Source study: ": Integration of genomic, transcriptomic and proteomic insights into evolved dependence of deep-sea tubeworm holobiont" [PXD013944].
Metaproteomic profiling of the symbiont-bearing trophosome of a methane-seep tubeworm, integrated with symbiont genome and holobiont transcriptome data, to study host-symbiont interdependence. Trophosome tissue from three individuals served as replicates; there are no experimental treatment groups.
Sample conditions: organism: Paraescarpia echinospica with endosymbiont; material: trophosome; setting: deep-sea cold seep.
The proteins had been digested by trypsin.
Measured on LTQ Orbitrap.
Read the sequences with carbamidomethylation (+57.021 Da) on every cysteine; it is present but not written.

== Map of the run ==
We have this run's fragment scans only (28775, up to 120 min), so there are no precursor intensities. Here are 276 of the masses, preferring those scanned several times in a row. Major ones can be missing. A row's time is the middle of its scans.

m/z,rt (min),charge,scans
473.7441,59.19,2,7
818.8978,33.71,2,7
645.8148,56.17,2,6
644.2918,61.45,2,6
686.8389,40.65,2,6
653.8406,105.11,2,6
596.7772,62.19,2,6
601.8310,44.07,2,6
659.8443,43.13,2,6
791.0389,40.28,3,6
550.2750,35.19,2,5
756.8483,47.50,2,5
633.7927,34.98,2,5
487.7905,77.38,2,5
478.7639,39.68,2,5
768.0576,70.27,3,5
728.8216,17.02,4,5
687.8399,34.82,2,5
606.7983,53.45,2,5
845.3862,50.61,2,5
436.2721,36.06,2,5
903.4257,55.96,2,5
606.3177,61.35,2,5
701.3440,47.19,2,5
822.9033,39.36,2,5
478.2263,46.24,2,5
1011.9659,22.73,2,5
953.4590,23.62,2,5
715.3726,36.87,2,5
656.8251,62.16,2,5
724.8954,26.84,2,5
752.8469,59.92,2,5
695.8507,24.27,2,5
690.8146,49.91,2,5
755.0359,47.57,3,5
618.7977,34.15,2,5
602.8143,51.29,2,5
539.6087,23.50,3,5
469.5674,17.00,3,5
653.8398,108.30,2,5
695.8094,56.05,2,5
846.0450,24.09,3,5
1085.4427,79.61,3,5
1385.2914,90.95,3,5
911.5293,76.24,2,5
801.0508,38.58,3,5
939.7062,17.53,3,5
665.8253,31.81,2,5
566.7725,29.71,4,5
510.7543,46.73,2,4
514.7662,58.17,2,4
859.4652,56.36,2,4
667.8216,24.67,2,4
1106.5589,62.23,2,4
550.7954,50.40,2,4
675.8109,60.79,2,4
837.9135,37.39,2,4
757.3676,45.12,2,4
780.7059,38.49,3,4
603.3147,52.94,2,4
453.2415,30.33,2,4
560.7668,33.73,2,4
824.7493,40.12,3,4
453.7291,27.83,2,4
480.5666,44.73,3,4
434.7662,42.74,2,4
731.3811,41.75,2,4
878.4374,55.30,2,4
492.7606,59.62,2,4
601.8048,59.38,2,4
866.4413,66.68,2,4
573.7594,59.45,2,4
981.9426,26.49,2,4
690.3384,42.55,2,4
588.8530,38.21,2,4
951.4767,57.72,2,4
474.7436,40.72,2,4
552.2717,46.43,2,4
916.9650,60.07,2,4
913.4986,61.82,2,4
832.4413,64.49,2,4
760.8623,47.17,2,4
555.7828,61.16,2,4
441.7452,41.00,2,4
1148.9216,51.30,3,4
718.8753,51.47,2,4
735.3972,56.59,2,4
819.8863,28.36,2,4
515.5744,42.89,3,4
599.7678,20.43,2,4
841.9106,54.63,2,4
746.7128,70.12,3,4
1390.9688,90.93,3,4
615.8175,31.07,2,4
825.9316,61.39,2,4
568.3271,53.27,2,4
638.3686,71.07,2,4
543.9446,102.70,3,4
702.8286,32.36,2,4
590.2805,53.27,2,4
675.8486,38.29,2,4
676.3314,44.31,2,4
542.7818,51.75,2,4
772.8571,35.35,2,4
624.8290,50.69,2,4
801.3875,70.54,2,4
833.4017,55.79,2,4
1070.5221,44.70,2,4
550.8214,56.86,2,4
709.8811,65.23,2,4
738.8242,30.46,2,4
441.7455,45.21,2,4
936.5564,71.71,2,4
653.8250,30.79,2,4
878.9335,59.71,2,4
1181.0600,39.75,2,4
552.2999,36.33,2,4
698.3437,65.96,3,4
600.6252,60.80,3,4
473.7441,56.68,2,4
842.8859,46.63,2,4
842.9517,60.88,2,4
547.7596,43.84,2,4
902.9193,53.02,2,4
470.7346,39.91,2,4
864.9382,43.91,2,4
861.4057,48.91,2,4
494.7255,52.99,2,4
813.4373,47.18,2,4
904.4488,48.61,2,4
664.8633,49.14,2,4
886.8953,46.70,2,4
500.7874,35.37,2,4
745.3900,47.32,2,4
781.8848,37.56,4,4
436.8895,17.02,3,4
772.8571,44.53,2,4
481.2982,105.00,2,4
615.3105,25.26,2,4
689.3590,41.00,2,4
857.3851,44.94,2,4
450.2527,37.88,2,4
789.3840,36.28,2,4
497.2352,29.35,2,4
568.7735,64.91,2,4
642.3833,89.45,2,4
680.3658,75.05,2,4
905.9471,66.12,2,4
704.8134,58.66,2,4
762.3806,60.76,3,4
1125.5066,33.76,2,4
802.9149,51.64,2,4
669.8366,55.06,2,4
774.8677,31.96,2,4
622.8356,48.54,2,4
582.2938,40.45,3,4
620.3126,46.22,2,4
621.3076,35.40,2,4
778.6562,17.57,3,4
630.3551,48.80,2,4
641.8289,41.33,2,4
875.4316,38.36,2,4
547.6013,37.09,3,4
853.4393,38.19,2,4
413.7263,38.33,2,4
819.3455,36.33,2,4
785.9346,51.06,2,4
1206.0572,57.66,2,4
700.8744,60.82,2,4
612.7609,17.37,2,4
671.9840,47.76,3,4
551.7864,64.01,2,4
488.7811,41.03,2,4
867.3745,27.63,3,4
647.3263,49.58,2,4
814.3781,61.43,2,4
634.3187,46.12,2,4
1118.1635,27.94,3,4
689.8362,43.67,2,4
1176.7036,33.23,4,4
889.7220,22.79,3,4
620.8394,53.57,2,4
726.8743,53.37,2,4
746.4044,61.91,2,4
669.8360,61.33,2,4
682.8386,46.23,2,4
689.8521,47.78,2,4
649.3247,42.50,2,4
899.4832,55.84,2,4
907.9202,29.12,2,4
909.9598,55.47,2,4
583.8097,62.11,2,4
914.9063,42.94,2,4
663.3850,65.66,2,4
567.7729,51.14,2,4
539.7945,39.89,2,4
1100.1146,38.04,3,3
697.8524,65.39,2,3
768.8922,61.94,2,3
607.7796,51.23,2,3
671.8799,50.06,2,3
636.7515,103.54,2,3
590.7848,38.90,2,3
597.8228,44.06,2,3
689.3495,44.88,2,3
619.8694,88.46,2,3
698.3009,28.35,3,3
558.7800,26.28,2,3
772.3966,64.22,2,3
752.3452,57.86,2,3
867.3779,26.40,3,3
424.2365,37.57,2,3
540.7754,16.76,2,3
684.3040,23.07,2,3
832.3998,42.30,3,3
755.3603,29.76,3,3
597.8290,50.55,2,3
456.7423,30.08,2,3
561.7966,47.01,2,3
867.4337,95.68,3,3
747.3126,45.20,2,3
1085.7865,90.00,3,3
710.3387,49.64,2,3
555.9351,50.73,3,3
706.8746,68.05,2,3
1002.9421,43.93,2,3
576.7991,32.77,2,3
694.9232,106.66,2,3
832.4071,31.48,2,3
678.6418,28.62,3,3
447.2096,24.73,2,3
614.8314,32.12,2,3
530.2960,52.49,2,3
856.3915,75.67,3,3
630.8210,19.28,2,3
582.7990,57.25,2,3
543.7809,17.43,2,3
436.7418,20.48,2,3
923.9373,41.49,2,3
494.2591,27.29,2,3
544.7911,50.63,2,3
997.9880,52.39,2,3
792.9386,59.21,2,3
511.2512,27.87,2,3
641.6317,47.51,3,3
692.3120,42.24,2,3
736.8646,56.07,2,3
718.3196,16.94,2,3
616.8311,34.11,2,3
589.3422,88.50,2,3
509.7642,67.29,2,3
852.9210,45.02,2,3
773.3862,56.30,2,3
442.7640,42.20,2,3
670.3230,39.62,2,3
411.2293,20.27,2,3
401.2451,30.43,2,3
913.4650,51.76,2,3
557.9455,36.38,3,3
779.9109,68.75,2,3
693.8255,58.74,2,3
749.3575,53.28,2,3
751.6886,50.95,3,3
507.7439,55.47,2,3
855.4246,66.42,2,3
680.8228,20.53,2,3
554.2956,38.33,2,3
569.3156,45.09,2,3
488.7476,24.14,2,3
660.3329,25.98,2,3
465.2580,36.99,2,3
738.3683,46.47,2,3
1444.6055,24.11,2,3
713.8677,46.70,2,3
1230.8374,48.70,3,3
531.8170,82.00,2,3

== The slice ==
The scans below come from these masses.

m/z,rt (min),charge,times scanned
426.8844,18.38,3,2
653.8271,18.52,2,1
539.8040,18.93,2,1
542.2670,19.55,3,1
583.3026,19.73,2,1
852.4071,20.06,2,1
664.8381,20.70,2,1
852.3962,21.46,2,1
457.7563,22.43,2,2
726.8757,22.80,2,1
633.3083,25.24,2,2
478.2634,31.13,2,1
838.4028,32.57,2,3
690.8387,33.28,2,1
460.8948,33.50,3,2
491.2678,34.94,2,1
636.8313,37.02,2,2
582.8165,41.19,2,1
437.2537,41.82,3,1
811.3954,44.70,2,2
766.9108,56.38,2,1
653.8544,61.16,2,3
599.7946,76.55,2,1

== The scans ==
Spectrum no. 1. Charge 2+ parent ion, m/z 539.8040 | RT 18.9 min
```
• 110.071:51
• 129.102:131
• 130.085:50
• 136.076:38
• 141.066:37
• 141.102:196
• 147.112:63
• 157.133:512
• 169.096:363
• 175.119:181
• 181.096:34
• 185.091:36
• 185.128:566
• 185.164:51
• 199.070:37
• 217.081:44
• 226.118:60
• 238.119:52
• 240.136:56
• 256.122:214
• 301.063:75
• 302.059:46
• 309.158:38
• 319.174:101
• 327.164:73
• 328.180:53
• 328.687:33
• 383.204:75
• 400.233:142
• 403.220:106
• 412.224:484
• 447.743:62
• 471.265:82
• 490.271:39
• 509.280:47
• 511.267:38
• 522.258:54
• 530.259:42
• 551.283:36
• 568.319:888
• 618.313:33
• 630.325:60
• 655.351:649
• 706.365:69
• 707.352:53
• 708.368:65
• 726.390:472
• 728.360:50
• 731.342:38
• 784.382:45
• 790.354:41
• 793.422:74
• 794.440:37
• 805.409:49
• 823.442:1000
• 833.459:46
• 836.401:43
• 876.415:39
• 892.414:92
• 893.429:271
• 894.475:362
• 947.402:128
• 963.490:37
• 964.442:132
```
What each peak is:
- y1, 175.119
- y3, 400.233
- y4, 471.265
- y5, 568.319
- y6, 655.351
- y6++, 328.180
- y7, 726.390
- y8, 823.442
- y8++, 412.224
- y9, 894.475
- y9++, 447.743
- b2, 185.128
- y3-NH3, 383.204
- y6-H2O++, 319.174
- y8-H2O++, 403.220
- a2, 157.133
- int. AP-CO, 141.102
- int. AP, 169.096
- int. SP, 185.091
- int. PQ, 226.118
- int. APA, 240.136
- int. APAS, 327.164
Candidate peptides: {"AIAPASPAPQR": "secure"}

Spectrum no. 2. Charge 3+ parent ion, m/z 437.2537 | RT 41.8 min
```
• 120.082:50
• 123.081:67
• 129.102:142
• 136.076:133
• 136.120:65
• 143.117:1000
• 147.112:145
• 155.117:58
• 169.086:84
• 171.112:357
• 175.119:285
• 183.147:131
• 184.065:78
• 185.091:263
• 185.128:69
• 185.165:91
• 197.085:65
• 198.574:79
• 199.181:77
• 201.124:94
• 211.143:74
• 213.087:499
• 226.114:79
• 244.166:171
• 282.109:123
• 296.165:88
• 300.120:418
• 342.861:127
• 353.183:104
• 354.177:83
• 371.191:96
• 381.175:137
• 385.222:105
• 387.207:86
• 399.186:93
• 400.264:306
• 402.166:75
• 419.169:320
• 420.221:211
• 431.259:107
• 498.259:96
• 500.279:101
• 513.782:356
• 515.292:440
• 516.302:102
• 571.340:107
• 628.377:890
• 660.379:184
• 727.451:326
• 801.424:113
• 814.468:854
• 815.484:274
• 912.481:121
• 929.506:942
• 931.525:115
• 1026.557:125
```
What each peak is:
- y1, 147.112
- y2, 244.166
- y3, 400.264
- y4, 515.292
- y5, 628.377
- y6, 727.451
- y7, 814.468
- y8, 929.506
- y9, 1026.557
- y9++, 513.782
- b2, 171.112
- y1-H2O, 129.102
- y4-NH3, 498.259
- y8-NH3, 912.481
- a2, 143.117
- int. LP-CO, 183.147
- int. PD-CO, 185.091
- int. LP, 211.143
- int. PD, 213.087
- int. PDS-H2O, 282.109
- int. PDS, 300.120
- int. PDSV, 399.186
Candidate peptides: {"GILPDSVIDRPK": "secure"}

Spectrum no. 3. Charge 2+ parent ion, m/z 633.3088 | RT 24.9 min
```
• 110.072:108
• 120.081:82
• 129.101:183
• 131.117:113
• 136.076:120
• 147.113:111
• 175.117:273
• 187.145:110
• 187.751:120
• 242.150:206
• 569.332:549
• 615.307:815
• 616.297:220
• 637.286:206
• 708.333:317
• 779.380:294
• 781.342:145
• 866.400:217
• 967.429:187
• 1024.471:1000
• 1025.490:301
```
What each peak is:
- y1, 175.117
- y5, 637.286
- y6, 708.333
- y7, 779.380
- y8, 866.400
- y9, 967.429
- y10, 1024.471
- b2, 242.150
- immonium F, 120.081
Candidate peptides: {"LQGTSAAGFEER": "secure"}

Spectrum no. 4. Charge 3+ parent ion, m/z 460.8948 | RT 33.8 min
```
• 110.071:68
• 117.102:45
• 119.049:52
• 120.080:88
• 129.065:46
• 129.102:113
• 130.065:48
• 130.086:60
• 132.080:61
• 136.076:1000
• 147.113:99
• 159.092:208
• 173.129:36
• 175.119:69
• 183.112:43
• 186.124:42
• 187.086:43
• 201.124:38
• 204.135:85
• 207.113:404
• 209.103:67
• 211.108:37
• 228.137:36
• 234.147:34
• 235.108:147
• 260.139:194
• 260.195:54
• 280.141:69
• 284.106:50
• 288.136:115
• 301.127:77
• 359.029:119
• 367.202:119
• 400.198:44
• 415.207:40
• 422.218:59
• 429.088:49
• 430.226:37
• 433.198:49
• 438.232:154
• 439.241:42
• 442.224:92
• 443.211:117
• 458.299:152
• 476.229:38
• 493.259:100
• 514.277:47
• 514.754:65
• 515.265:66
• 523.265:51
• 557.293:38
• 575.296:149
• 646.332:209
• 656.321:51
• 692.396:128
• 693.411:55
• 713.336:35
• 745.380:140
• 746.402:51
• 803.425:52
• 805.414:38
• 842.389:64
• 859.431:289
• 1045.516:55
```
What each peak is:
- y1, 147.113
- y2, 204.135
- y3, 367.202
- y4, 438.232
- y5, 575.296
- y6, 646.332
- y8++, 430.226
- y9, 1045.516
- y9++, 523.265
- b2, 235.108
- y1-H2O, 129.102
- y1-NH3, 130.086
- y2-H2O, 186.124
- y4-NH3++, 211.108
- y9-NH3++, 514.754
- a2, 207.113
- int. AH, 209.103
- int. TW-CO, 260.139
- int. AHA, 280.141
- int. TW, 288.136
- int. WNV, 400.198
- int. NVAH, 422.218
- immonium H, 110.071
- immonium Y, 136.076
- immonium W, 159.092
Candidate peptides: {"YATWNVAHAYGK": "secure"}

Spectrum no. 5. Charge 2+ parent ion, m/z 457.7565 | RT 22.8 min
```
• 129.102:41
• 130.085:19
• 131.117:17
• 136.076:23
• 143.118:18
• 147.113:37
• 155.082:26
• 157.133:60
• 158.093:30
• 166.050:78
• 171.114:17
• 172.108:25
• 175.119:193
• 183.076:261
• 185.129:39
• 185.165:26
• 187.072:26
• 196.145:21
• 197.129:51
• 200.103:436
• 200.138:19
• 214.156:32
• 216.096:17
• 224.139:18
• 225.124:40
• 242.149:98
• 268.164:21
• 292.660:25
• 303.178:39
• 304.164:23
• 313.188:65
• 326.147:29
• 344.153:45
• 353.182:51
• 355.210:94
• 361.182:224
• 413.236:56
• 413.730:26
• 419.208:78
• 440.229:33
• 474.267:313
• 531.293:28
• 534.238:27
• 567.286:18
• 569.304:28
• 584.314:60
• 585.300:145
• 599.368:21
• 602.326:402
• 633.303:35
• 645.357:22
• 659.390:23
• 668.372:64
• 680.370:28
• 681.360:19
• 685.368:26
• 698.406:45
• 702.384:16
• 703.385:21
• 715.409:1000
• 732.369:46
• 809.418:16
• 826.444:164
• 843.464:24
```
What each peak is:
- y1, 175.119
- y2, 304.164
- y3, 361.182
- y4, 474.267
- y5, 602.326
- y6, 715.409
- y7, 843.464
- b2, 200.103
- b3, 313.188
- y1-NH3, 158.093
- y3-NH3, 344.153
- y5-H2O, 584.314
- y5-NH3, 585.300
- y5-H2O++, 292.660
- y7-NH3, 826.444
- y7-H2O++, 413.236
- b2-NH3, 183.076
- a2, 172.108
- int. LG-CO, 143.118
- int. LG, 171.114
- int. GE, 187.072
- int. QL-CO, 214.156
- int. QL, 242.149
Candidate peptides: {"AQLQLGER": "secure"}

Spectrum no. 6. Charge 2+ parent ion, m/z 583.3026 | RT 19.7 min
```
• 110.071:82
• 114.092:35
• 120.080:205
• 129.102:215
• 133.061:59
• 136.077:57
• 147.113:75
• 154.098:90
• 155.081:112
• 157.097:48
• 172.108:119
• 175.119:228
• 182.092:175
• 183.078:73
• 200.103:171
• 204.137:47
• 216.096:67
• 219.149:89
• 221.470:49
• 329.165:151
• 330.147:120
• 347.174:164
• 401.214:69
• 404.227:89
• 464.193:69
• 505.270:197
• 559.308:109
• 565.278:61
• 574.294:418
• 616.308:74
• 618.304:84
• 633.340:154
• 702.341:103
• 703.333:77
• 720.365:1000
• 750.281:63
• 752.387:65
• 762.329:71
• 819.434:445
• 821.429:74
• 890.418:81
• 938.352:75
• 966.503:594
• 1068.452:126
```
What each peak is:
- y1, 175.119
- y4, 404.227
- y5, 505.270
- y6, 633.340
- y7, 720.365
- y8, 819.434
- y9, 966.503
- b2, 200.103
- b3, 347.174
- y6-NH3, 616.308
- y7-NH3, 703.333
- y8-H2O++, 401.214
- b2-H2O, 182.092
- b2-NH3, 183.078
- b3-H2O, 329.165
- b3-NH3, 330.147
- a2, 172.108
- p-H2O++, 574.294
- immonium F, 120.080
Candidate peptides: {"QAFVSQTSAAR": "secure"}

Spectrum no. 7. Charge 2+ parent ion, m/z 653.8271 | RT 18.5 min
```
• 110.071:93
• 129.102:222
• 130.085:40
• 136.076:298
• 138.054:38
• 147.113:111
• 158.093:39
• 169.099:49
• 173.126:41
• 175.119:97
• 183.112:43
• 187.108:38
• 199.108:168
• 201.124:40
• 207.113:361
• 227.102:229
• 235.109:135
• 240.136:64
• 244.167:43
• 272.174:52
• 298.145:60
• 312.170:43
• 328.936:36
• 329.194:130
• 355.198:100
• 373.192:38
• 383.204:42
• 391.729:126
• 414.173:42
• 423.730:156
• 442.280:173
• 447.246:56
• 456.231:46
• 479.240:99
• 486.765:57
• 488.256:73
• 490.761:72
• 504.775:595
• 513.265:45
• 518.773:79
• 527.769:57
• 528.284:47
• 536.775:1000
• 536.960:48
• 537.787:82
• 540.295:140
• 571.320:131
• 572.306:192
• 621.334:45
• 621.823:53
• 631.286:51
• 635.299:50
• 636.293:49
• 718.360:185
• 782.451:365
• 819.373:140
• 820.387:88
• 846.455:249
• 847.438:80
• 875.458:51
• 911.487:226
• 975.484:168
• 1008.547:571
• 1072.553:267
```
What each peak is:
- y1, 175.119
- y2, 272.174
- y3, 329.194
- y4, 442.280
- y5, 571.320
- y6, 718.360
- y7, 846.455
- y7++, 423.730
- y8, 975.484
- y8++, 488.256
- y9, 1072.553
- y9++, 536.775
- y10++, 572.306
- b2, 235.109
- y1-NH3, 158.093
- y3-NH3, 312.170
- y7-CH4SO, 782.451
- y7-CH4SO++, 391.729
- y8-H2O++, 479.240
- y9-CH4SO, 1008.547
- y9-H2O++, 527.769
- y10-CH4SO++, 540.295
- a2, 207.113
- int. AP, 169.099
- int. PE-CO, 199.108
- int. PE, 227.102
- int. PEK, 355.198
- immonium Y, 136.076
Candidate peptides: {"YAPEKM(ox)ELGPR": "secure"}

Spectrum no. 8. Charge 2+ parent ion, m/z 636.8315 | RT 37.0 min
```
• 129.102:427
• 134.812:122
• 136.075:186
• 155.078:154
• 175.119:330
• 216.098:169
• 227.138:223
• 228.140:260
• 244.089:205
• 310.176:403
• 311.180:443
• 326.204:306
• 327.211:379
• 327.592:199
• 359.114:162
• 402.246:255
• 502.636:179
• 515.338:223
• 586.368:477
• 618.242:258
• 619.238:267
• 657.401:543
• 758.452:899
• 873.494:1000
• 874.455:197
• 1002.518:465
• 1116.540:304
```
What each peak is:
- y1, 175.119
- y3, 402.246
- y4, 515.338
- y5, 586.368
- y6, 657.401
- y7, 758.452
- y8, 873.494
- y9, 1002.518
- a2, 129.102
Candidate peptides: {"GVNEDTAALNLR": "secure"}

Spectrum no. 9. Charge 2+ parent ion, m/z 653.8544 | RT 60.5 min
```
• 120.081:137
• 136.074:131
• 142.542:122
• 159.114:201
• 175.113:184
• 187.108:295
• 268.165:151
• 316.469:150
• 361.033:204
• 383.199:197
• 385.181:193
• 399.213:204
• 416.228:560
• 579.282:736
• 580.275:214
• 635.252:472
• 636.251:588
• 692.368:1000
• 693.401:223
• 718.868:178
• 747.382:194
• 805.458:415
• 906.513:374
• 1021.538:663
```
What each peak is:
- y4, 416.228
- y5, 579.282
- y6, 692.368
- y7, 805.458
- y8, 906.513
- y9, 1021.538
- b2, 187.108
- b3-H2O, 268.165
- b4-H2O, 383.199
- a2, 159.114
- immonium Y, 136.074
Candidate peptides: {"VSVDTLLYPGSR": "secure"}

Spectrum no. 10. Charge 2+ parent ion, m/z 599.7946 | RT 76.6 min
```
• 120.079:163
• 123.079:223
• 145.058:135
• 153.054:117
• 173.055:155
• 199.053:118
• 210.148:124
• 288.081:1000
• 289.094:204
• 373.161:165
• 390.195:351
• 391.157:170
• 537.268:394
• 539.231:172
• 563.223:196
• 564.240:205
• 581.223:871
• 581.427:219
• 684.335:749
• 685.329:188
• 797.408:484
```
What each peak is:
- y4, 390.195
- y5, 537.268
- y6, 684.335
- y7, 797.408
- b2, 173.055
- b3, 288.081
- a2, 145.058
- int. FGAD, 391.157
- immonium F, 120.079
Candidate peptides: {"DGDLIFFGADK selected as M+1": "secure"}

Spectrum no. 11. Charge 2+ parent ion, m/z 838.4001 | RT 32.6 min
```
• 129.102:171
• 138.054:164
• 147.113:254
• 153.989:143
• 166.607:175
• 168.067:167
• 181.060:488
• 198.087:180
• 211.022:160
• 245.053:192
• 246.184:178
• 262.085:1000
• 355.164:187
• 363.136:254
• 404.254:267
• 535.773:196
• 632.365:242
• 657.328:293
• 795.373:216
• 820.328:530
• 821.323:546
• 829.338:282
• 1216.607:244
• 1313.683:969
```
What each peak is:
- y1, 147.113
- y2, 246.184
- y4, 404.254
- y6, 632.365
- y11, 1216.607
- y12, 1313.683
- y12++, 657.328
- b2, 262.085
- b3, 363.136
- y1-H2O, 129.102
- y10-NH3++, 535.773
- b2-CH4SO, 198.087
- int. PEQ, 355.164
Candidate peptides: {"NM(ox)TPEQQAQEVASVK": "secure"}

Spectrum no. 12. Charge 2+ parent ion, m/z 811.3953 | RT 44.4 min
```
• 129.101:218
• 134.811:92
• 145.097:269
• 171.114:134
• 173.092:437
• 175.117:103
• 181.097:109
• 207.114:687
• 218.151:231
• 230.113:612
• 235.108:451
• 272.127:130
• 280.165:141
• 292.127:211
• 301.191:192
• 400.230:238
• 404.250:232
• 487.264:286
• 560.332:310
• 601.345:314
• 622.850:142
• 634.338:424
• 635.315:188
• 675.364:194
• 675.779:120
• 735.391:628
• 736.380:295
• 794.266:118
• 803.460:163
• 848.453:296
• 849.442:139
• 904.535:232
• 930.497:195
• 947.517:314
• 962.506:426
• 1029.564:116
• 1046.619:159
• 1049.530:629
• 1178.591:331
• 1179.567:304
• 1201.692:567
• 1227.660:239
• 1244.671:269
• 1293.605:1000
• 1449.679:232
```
What each peak is:
- y1, 175.117
- y4, 400.230
- y5, 487.264
- y6, 634.338
- y7, 735.391
- y8, 848.453
- y9, 962.506
- y10, 1049.530
- y11, 1178.591
- y12, 1293.605
- y14, 1449.679
- b2, 173.092
- b3, 230.113
- a2, 145.097
- int. FS-CO, 207.114
- int. FS, 235.108
- int. FSG, 292.127
Candidate peptides: {"TAGVDESNLTFSGPAR": "secure"}

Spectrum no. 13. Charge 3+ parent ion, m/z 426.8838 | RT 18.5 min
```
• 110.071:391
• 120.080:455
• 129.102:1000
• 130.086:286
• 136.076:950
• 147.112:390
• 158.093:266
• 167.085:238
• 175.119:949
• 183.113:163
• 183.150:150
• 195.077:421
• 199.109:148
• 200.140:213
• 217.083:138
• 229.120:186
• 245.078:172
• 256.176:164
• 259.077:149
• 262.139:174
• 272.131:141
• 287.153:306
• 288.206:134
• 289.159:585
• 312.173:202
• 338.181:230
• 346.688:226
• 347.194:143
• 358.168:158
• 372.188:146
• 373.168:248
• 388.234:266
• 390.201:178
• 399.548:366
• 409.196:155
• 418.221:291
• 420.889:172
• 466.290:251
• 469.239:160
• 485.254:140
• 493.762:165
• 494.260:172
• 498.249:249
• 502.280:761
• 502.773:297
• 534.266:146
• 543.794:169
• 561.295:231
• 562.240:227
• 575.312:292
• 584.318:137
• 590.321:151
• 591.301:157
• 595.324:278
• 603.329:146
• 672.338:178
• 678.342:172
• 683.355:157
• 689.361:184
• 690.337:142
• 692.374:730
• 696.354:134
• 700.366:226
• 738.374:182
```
What each peak is: no ion series assigned
Candidate peptides: none found

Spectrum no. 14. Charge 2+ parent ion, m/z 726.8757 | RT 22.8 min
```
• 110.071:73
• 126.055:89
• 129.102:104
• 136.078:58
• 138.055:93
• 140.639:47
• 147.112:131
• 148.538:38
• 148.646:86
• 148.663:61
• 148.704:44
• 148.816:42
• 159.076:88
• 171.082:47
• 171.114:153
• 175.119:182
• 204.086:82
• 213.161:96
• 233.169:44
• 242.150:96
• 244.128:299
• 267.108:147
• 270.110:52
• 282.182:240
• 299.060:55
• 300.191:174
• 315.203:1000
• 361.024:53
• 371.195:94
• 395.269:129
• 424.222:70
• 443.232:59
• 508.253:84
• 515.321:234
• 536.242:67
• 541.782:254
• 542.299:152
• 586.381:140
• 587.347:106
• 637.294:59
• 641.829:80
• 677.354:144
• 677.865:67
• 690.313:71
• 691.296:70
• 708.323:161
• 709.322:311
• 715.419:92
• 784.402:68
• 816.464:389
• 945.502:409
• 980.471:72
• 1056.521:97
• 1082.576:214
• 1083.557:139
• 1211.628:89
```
What each peak is:
- y1, 175.119
- y6, 715.419
- y7, 816.464
- y8, 945.502
- y9, 1082.576
- y9++, 541.782
- y11++, 641.829
- y12++, 677.354
- b2, 171.114
- b3, 242.150
- b4, 371.195
- b5, 508.253
- b6, 637.294
- b9, 980.471
- immonium H, 110.071
Candidate peptides: {"VAAEHETEINALR": "secure"}

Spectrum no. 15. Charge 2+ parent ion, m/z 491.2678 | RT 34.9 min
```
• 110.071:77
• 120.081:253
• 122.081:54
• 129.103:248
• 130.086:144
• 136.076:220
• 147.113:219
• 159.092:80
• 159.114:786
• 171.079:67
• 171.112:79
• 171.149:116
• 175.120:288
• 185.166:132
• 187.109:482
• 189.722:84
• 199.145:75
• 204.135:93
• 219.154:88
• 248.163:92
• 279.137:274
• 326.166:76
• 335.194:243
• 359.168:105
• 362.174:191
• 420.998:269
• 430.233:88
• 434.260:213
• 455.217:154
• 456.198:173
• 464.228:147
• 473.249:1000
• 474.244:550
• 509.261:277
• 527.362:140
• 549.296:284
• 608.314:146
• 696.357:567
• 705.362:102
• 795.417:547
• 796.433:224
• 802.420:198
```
What each peak is:
- y1, 147.113
- y2, 248.163
- y3, 335.194
- y4, 434.260
- y5, 549.296
- y6, 696.357
- y7, 795.417
- b2, 187.109
- y1-H2O, 129.103
- y1-NH3, 130.086
- a2, 159.114
- int. VFD, 362.174
- immonium F, 120.081
Candidate peptides: {"SVVFDVSTK": "secure"}

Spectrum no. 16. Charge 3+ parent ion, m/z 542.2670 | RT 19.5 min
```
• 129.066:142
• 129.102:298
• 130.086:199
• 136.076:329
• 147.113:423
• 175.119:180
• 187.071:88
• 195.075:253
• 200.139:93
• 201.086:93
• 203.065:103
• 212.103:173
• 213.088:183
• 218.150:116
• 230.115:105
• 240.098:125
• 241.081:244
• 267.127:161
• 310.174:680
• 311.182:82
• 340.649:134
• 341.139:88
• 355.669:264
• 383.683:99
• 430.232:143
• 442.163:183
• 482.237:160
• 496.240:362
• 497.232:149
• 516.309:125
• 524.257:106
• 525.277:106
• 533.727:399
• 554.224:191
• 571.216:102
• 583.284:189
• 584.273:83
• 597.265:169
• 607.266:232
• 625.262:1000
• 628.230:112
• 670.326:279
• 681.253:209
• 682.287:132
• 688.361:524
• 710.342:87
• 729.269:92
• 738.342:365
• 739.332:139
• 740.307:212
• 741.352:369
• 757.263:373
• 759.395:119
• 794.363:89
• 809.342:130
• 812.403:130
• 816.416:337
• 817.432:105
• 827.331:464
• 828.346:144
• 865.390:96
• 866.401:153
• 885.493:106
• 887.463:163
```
What each peak is:
- y1, 147.113
- y2, 218.150
- y5, 516.309
- y7, 688.361
- y8, 759.395
- y9, 816.416
- y10, 887.463
- b6, 554.224
- b7, 625.262
- b8, 738.342
- b10, 866.401
- y1-H2O, 129.102
- y1-NH3, 130.086
- y2-H2O, 200.139
- b5-H2O++, 240.098
- a8, 710.342
Candidate peptides: {"ACGHAGAIAGAGDNALAK": "secure"}

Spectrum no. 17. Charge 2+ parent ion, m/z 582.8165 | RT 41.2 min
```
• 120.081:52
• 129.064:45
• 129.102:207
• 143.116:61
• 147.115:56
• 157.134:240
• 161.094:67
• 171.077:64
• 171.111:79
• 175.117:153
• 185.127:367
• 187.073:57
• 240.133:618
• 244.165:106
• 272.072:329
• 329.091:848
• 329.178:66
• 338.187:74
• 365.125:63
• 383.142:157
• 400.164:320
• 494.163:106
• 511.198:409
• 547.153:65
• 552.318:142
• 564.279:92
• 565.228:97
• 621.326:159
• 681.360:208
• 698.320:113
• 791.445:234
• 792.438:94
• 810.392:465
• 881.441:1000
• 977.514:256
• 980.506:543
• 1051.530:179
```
What each peak is:
- y1, 175.117
- y2, 338.187
- y4, 552.318
- y5, 681.360
- y6, 810.392
- y7, 881.441
- y8, 980.506
- y9, 1051.530
- b2, 185.127
- a2, 157.134
- int. AV-CO, 143.116
- int. AV, 171.111
Candidate peptides: {"LAVAEETLYR": "secure"}

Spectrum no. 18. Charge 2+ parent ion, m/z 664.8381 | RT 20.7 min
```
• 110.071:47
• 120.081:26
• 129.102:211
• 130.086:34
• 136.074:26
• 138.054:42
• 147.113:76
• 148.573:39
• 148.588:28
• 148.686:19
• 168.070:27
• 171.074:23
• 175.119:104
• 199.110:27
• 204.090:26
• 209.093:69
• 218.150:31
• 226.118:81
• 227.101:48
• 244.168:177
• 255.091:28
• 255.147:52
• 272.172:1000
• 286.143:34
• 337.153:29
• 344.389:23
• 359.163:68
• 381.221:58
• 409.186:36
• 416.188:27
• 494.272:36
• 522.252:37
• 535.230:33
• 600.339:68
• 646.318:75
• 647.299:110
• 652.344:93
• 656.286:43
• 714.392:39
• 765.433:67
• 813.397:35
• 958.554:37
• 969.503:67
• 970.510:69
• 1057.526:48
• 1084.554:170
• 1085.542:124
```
What each peak is:
- y1, 147.113
- y2, 244.168
- y3, 381.221
- y6, 652.344
- y7, 765.433
- y9, 969.503
- y10, 1084.554
- b3, 359.163
- b4, 416.188
- y1-H2O, 129.102
- y1-NH3, 130.086
- b2-H2O, 226.118
- b2-NH3, 227.101
- int. AEAH, 409.186
- immonium H, 110.071
- immonium F, 120.081
- y9 isotope, 970.510
Candidate peptides: {"DKDGFLAEAHPK selected as M+1": "secure"}

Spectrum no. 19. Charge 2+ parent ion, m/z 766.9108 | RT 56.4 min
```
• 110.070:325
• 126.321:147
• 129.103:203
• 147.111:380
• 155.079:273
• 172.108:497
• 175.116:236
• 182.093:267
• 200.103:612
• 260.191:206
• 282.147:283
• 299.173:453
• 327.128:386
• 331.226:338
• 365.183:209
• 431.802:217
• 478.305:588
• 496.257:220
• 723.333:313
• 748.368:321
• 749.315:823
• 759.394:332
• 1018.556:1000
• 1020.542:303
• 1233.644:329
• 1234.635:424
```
What each peak is:
- y1, 147.111
- y4, 478.305
- y9, 1018.556
- y11, 1233.644
- b2, 200.103
- b3, 299.173
- y1-H2O, 129.103
- b2-H2O, 182.093
- b3-NH3, 282.147
- b5-H2O, 496.257
- a2, 172.108
- int. NPD, 327.128
Candidate peptides: {"QAVTNPDNTLFAIK selected as M+1": "probable"}

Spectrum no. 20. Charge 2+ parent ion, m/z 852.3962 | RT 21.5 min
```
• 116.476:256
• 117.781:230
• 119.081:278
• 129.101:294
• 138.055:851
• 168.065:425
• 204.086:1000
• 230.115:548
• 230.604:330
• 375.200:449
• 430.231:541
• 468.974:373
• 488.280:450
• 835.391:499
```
What each peak is:
- y4, 375.200
- y5, 488.280
- b2, 230.115
- y1-H2O, 129.101
Candidate peptides: {"TQQADN(deam)GDSAVQIGGNK": "uncertain"}

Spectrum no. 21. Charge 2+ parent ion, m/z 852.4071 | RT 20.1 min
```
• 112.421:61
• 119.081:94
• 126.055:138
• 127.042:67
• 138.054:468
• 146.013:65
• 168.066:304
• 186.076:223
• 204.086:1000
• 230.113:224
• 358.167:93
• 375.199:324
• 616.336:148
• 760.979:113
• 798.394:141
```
What each peak is:
- y4, 375.199
- y6, 616.336
- b2, 230.113
- b3, 358.167
Candidate peptides: {"TQQADNGDSAVQIGGNK selected as M+1": "probable"}

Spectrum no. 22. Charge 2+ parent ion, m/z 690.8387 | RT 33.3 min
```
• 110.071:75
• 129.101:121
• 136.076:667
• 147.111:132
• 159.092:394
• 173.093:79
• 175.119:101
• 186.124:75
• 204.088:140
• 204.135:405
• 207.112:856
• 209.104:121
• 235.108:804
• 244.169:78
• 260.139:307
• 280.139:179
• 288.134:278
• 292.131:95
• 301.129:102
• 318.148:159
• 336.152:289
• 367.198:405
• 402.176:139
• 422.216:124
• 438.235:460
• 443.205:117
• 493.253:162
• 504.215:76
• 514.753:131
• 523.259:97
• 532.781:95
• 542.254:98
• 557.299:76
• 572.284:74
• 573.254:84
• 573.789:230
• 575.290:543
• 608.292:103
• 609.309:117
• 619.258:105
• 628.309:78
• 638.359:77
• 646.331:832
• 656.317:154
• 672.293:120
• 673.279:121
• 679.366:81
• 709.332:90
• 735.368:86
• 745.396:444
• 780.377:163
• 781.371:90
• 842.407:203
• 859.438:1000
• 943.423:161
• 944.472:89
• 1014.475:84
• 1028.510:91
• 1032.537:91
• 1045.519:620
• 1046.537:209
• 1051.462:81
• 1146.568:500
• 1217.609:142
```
The same neutral mass as scan 4, at another charge. Recurring here: that scan's y1, y2, y3, y4, y5, y6, y9 and y9++.
What each peak is:
- y1, 147.111
- y2, 204.135
- y3, 367.198
- y4, 438.235
- y5, 575.290
- y6, 646.331
- y7, 745.396
- y8, 859.438
- y9, 1045.519
- y9++, 523.259
- y10, 1146.568
- y10++, 573.789
- y11, 1217.609
- y11++, 609.309
- b2, 235.108
- b3, 336.152
- b8, 943.423
- b9, 1014.475
- y1-H2O, 129.101
- y2-H2O, 186.124
- y8-NH3, 842.407
- y9-NH3, 1028.510
- y9-NH3++, 514.753
- b3-H2O, 318.148
- b4-H2O, 504.215
- b5-NH3, 619.258
- a2, 207.112
- int. AT, 173.093
- int. AH, 209.104
- int. TW-CO, 260.139
- int. AHA, 280.139
- int. TW, 288.134
- int. AYG, 292.131
- int. WN, 301.129
- int. TWN, 402.176
- int. NVAH, 422.216
- int. AHAY, 443.205
- immonium H, 110.071
- immonium Y, 136.076
- immonium W, 159.092
Candidate peptides: {"YATWNVAHAYGK": "secure"}

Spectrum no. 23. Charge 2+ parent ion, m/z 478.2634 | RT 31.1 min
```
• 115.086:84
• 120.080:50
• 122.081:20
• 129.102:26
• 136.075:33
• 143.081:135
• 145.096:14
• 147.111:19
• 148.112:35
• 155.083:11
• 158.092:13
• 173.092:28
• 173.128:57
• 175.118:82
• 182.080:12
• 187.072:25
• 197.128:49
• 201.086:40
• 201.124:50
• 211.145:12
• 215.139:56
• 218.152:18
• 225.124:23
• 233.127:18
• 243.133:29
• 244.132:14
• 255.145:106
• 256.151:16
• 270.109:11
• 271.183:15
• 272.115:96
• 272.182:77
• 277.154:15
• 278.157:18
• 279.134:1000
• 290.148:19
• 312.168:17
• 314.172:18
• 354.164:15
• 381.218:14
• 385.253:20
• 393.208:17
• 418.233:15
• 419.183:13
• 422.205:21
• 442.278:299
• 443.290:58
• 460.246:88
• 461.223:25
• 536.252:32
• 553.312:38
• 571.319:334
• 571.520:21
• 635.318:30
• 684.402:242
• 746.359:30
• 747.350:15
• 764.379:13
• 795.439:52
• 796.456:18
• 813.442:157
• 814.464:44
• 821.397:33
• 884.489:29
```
What each peak is:
- y1, 175.118
- y3, 385.253
- y4, 442.278
- y5, 571.319
- y6, 684.402
- y7, 813.442
- y8, 884.489
- b2, 143.081
- y1-NH3, 158.092
- y2-NH3, 255.145
- y5-H2O, 553.312
- y5-H2O++, 277.154
- y7-H2O, 795.439
- a2, 115.086
- a3, 244.132
- int. AE-CO, 173.092
- int. EG, 187.072
- int. AE, 201.086
- int. LP, 211.145
- int. EL-CO, 215.139
- int. EL-H2O, 225.124
- int. EL, 243.133
- int. AEL, 314.172
Candidate peptides: {"AAELEGLPR": "secure"}

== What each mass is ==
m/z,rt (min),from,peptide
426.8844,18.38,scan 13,unknown
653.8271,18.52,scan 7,YAPEKM(ox)ELGPR
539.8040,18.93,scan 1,AIAPASPAPQR
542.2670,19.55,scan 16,ACGHAGAIAGAGDNALAK
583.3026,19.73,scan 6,QAFVSQTSAAR
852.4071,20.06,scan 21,TQQADNGDSAVQIGGNK selected as M+1
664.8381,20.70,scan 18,DKDGFLAEAHPK selected as M+1
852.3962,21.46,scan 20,TQQADN(deam)GDSAVQIGGNK (uncertain)
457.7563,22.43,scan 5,AQLQLGER
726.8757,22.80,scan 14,VAAEHETEINALR
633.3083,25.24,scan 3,LQGTSAAGFEER
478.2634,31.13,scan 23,AAELEGLPR
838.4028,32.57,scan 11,NM(ox)TPEQQAQEVASVK
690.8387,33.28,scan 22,YATWNVAHAYGK
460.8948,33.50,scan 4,YATWNVAHAYGK
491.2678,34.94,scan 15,SVVFDVSTK
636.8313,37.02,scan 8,GVNEDTAALNLR
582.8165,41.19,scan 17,LAVAEETLYR
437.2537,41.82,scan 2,GILPDSVIDRPK
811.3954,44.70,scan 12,TAGVDESNLTFSGPAR
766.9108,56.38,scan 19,QAVTNPDNTLFAIK selected as M+1
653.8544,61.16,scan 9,VSVDTLLYPGSR
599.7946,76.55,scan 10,DGDLIFFGADK selected as M+1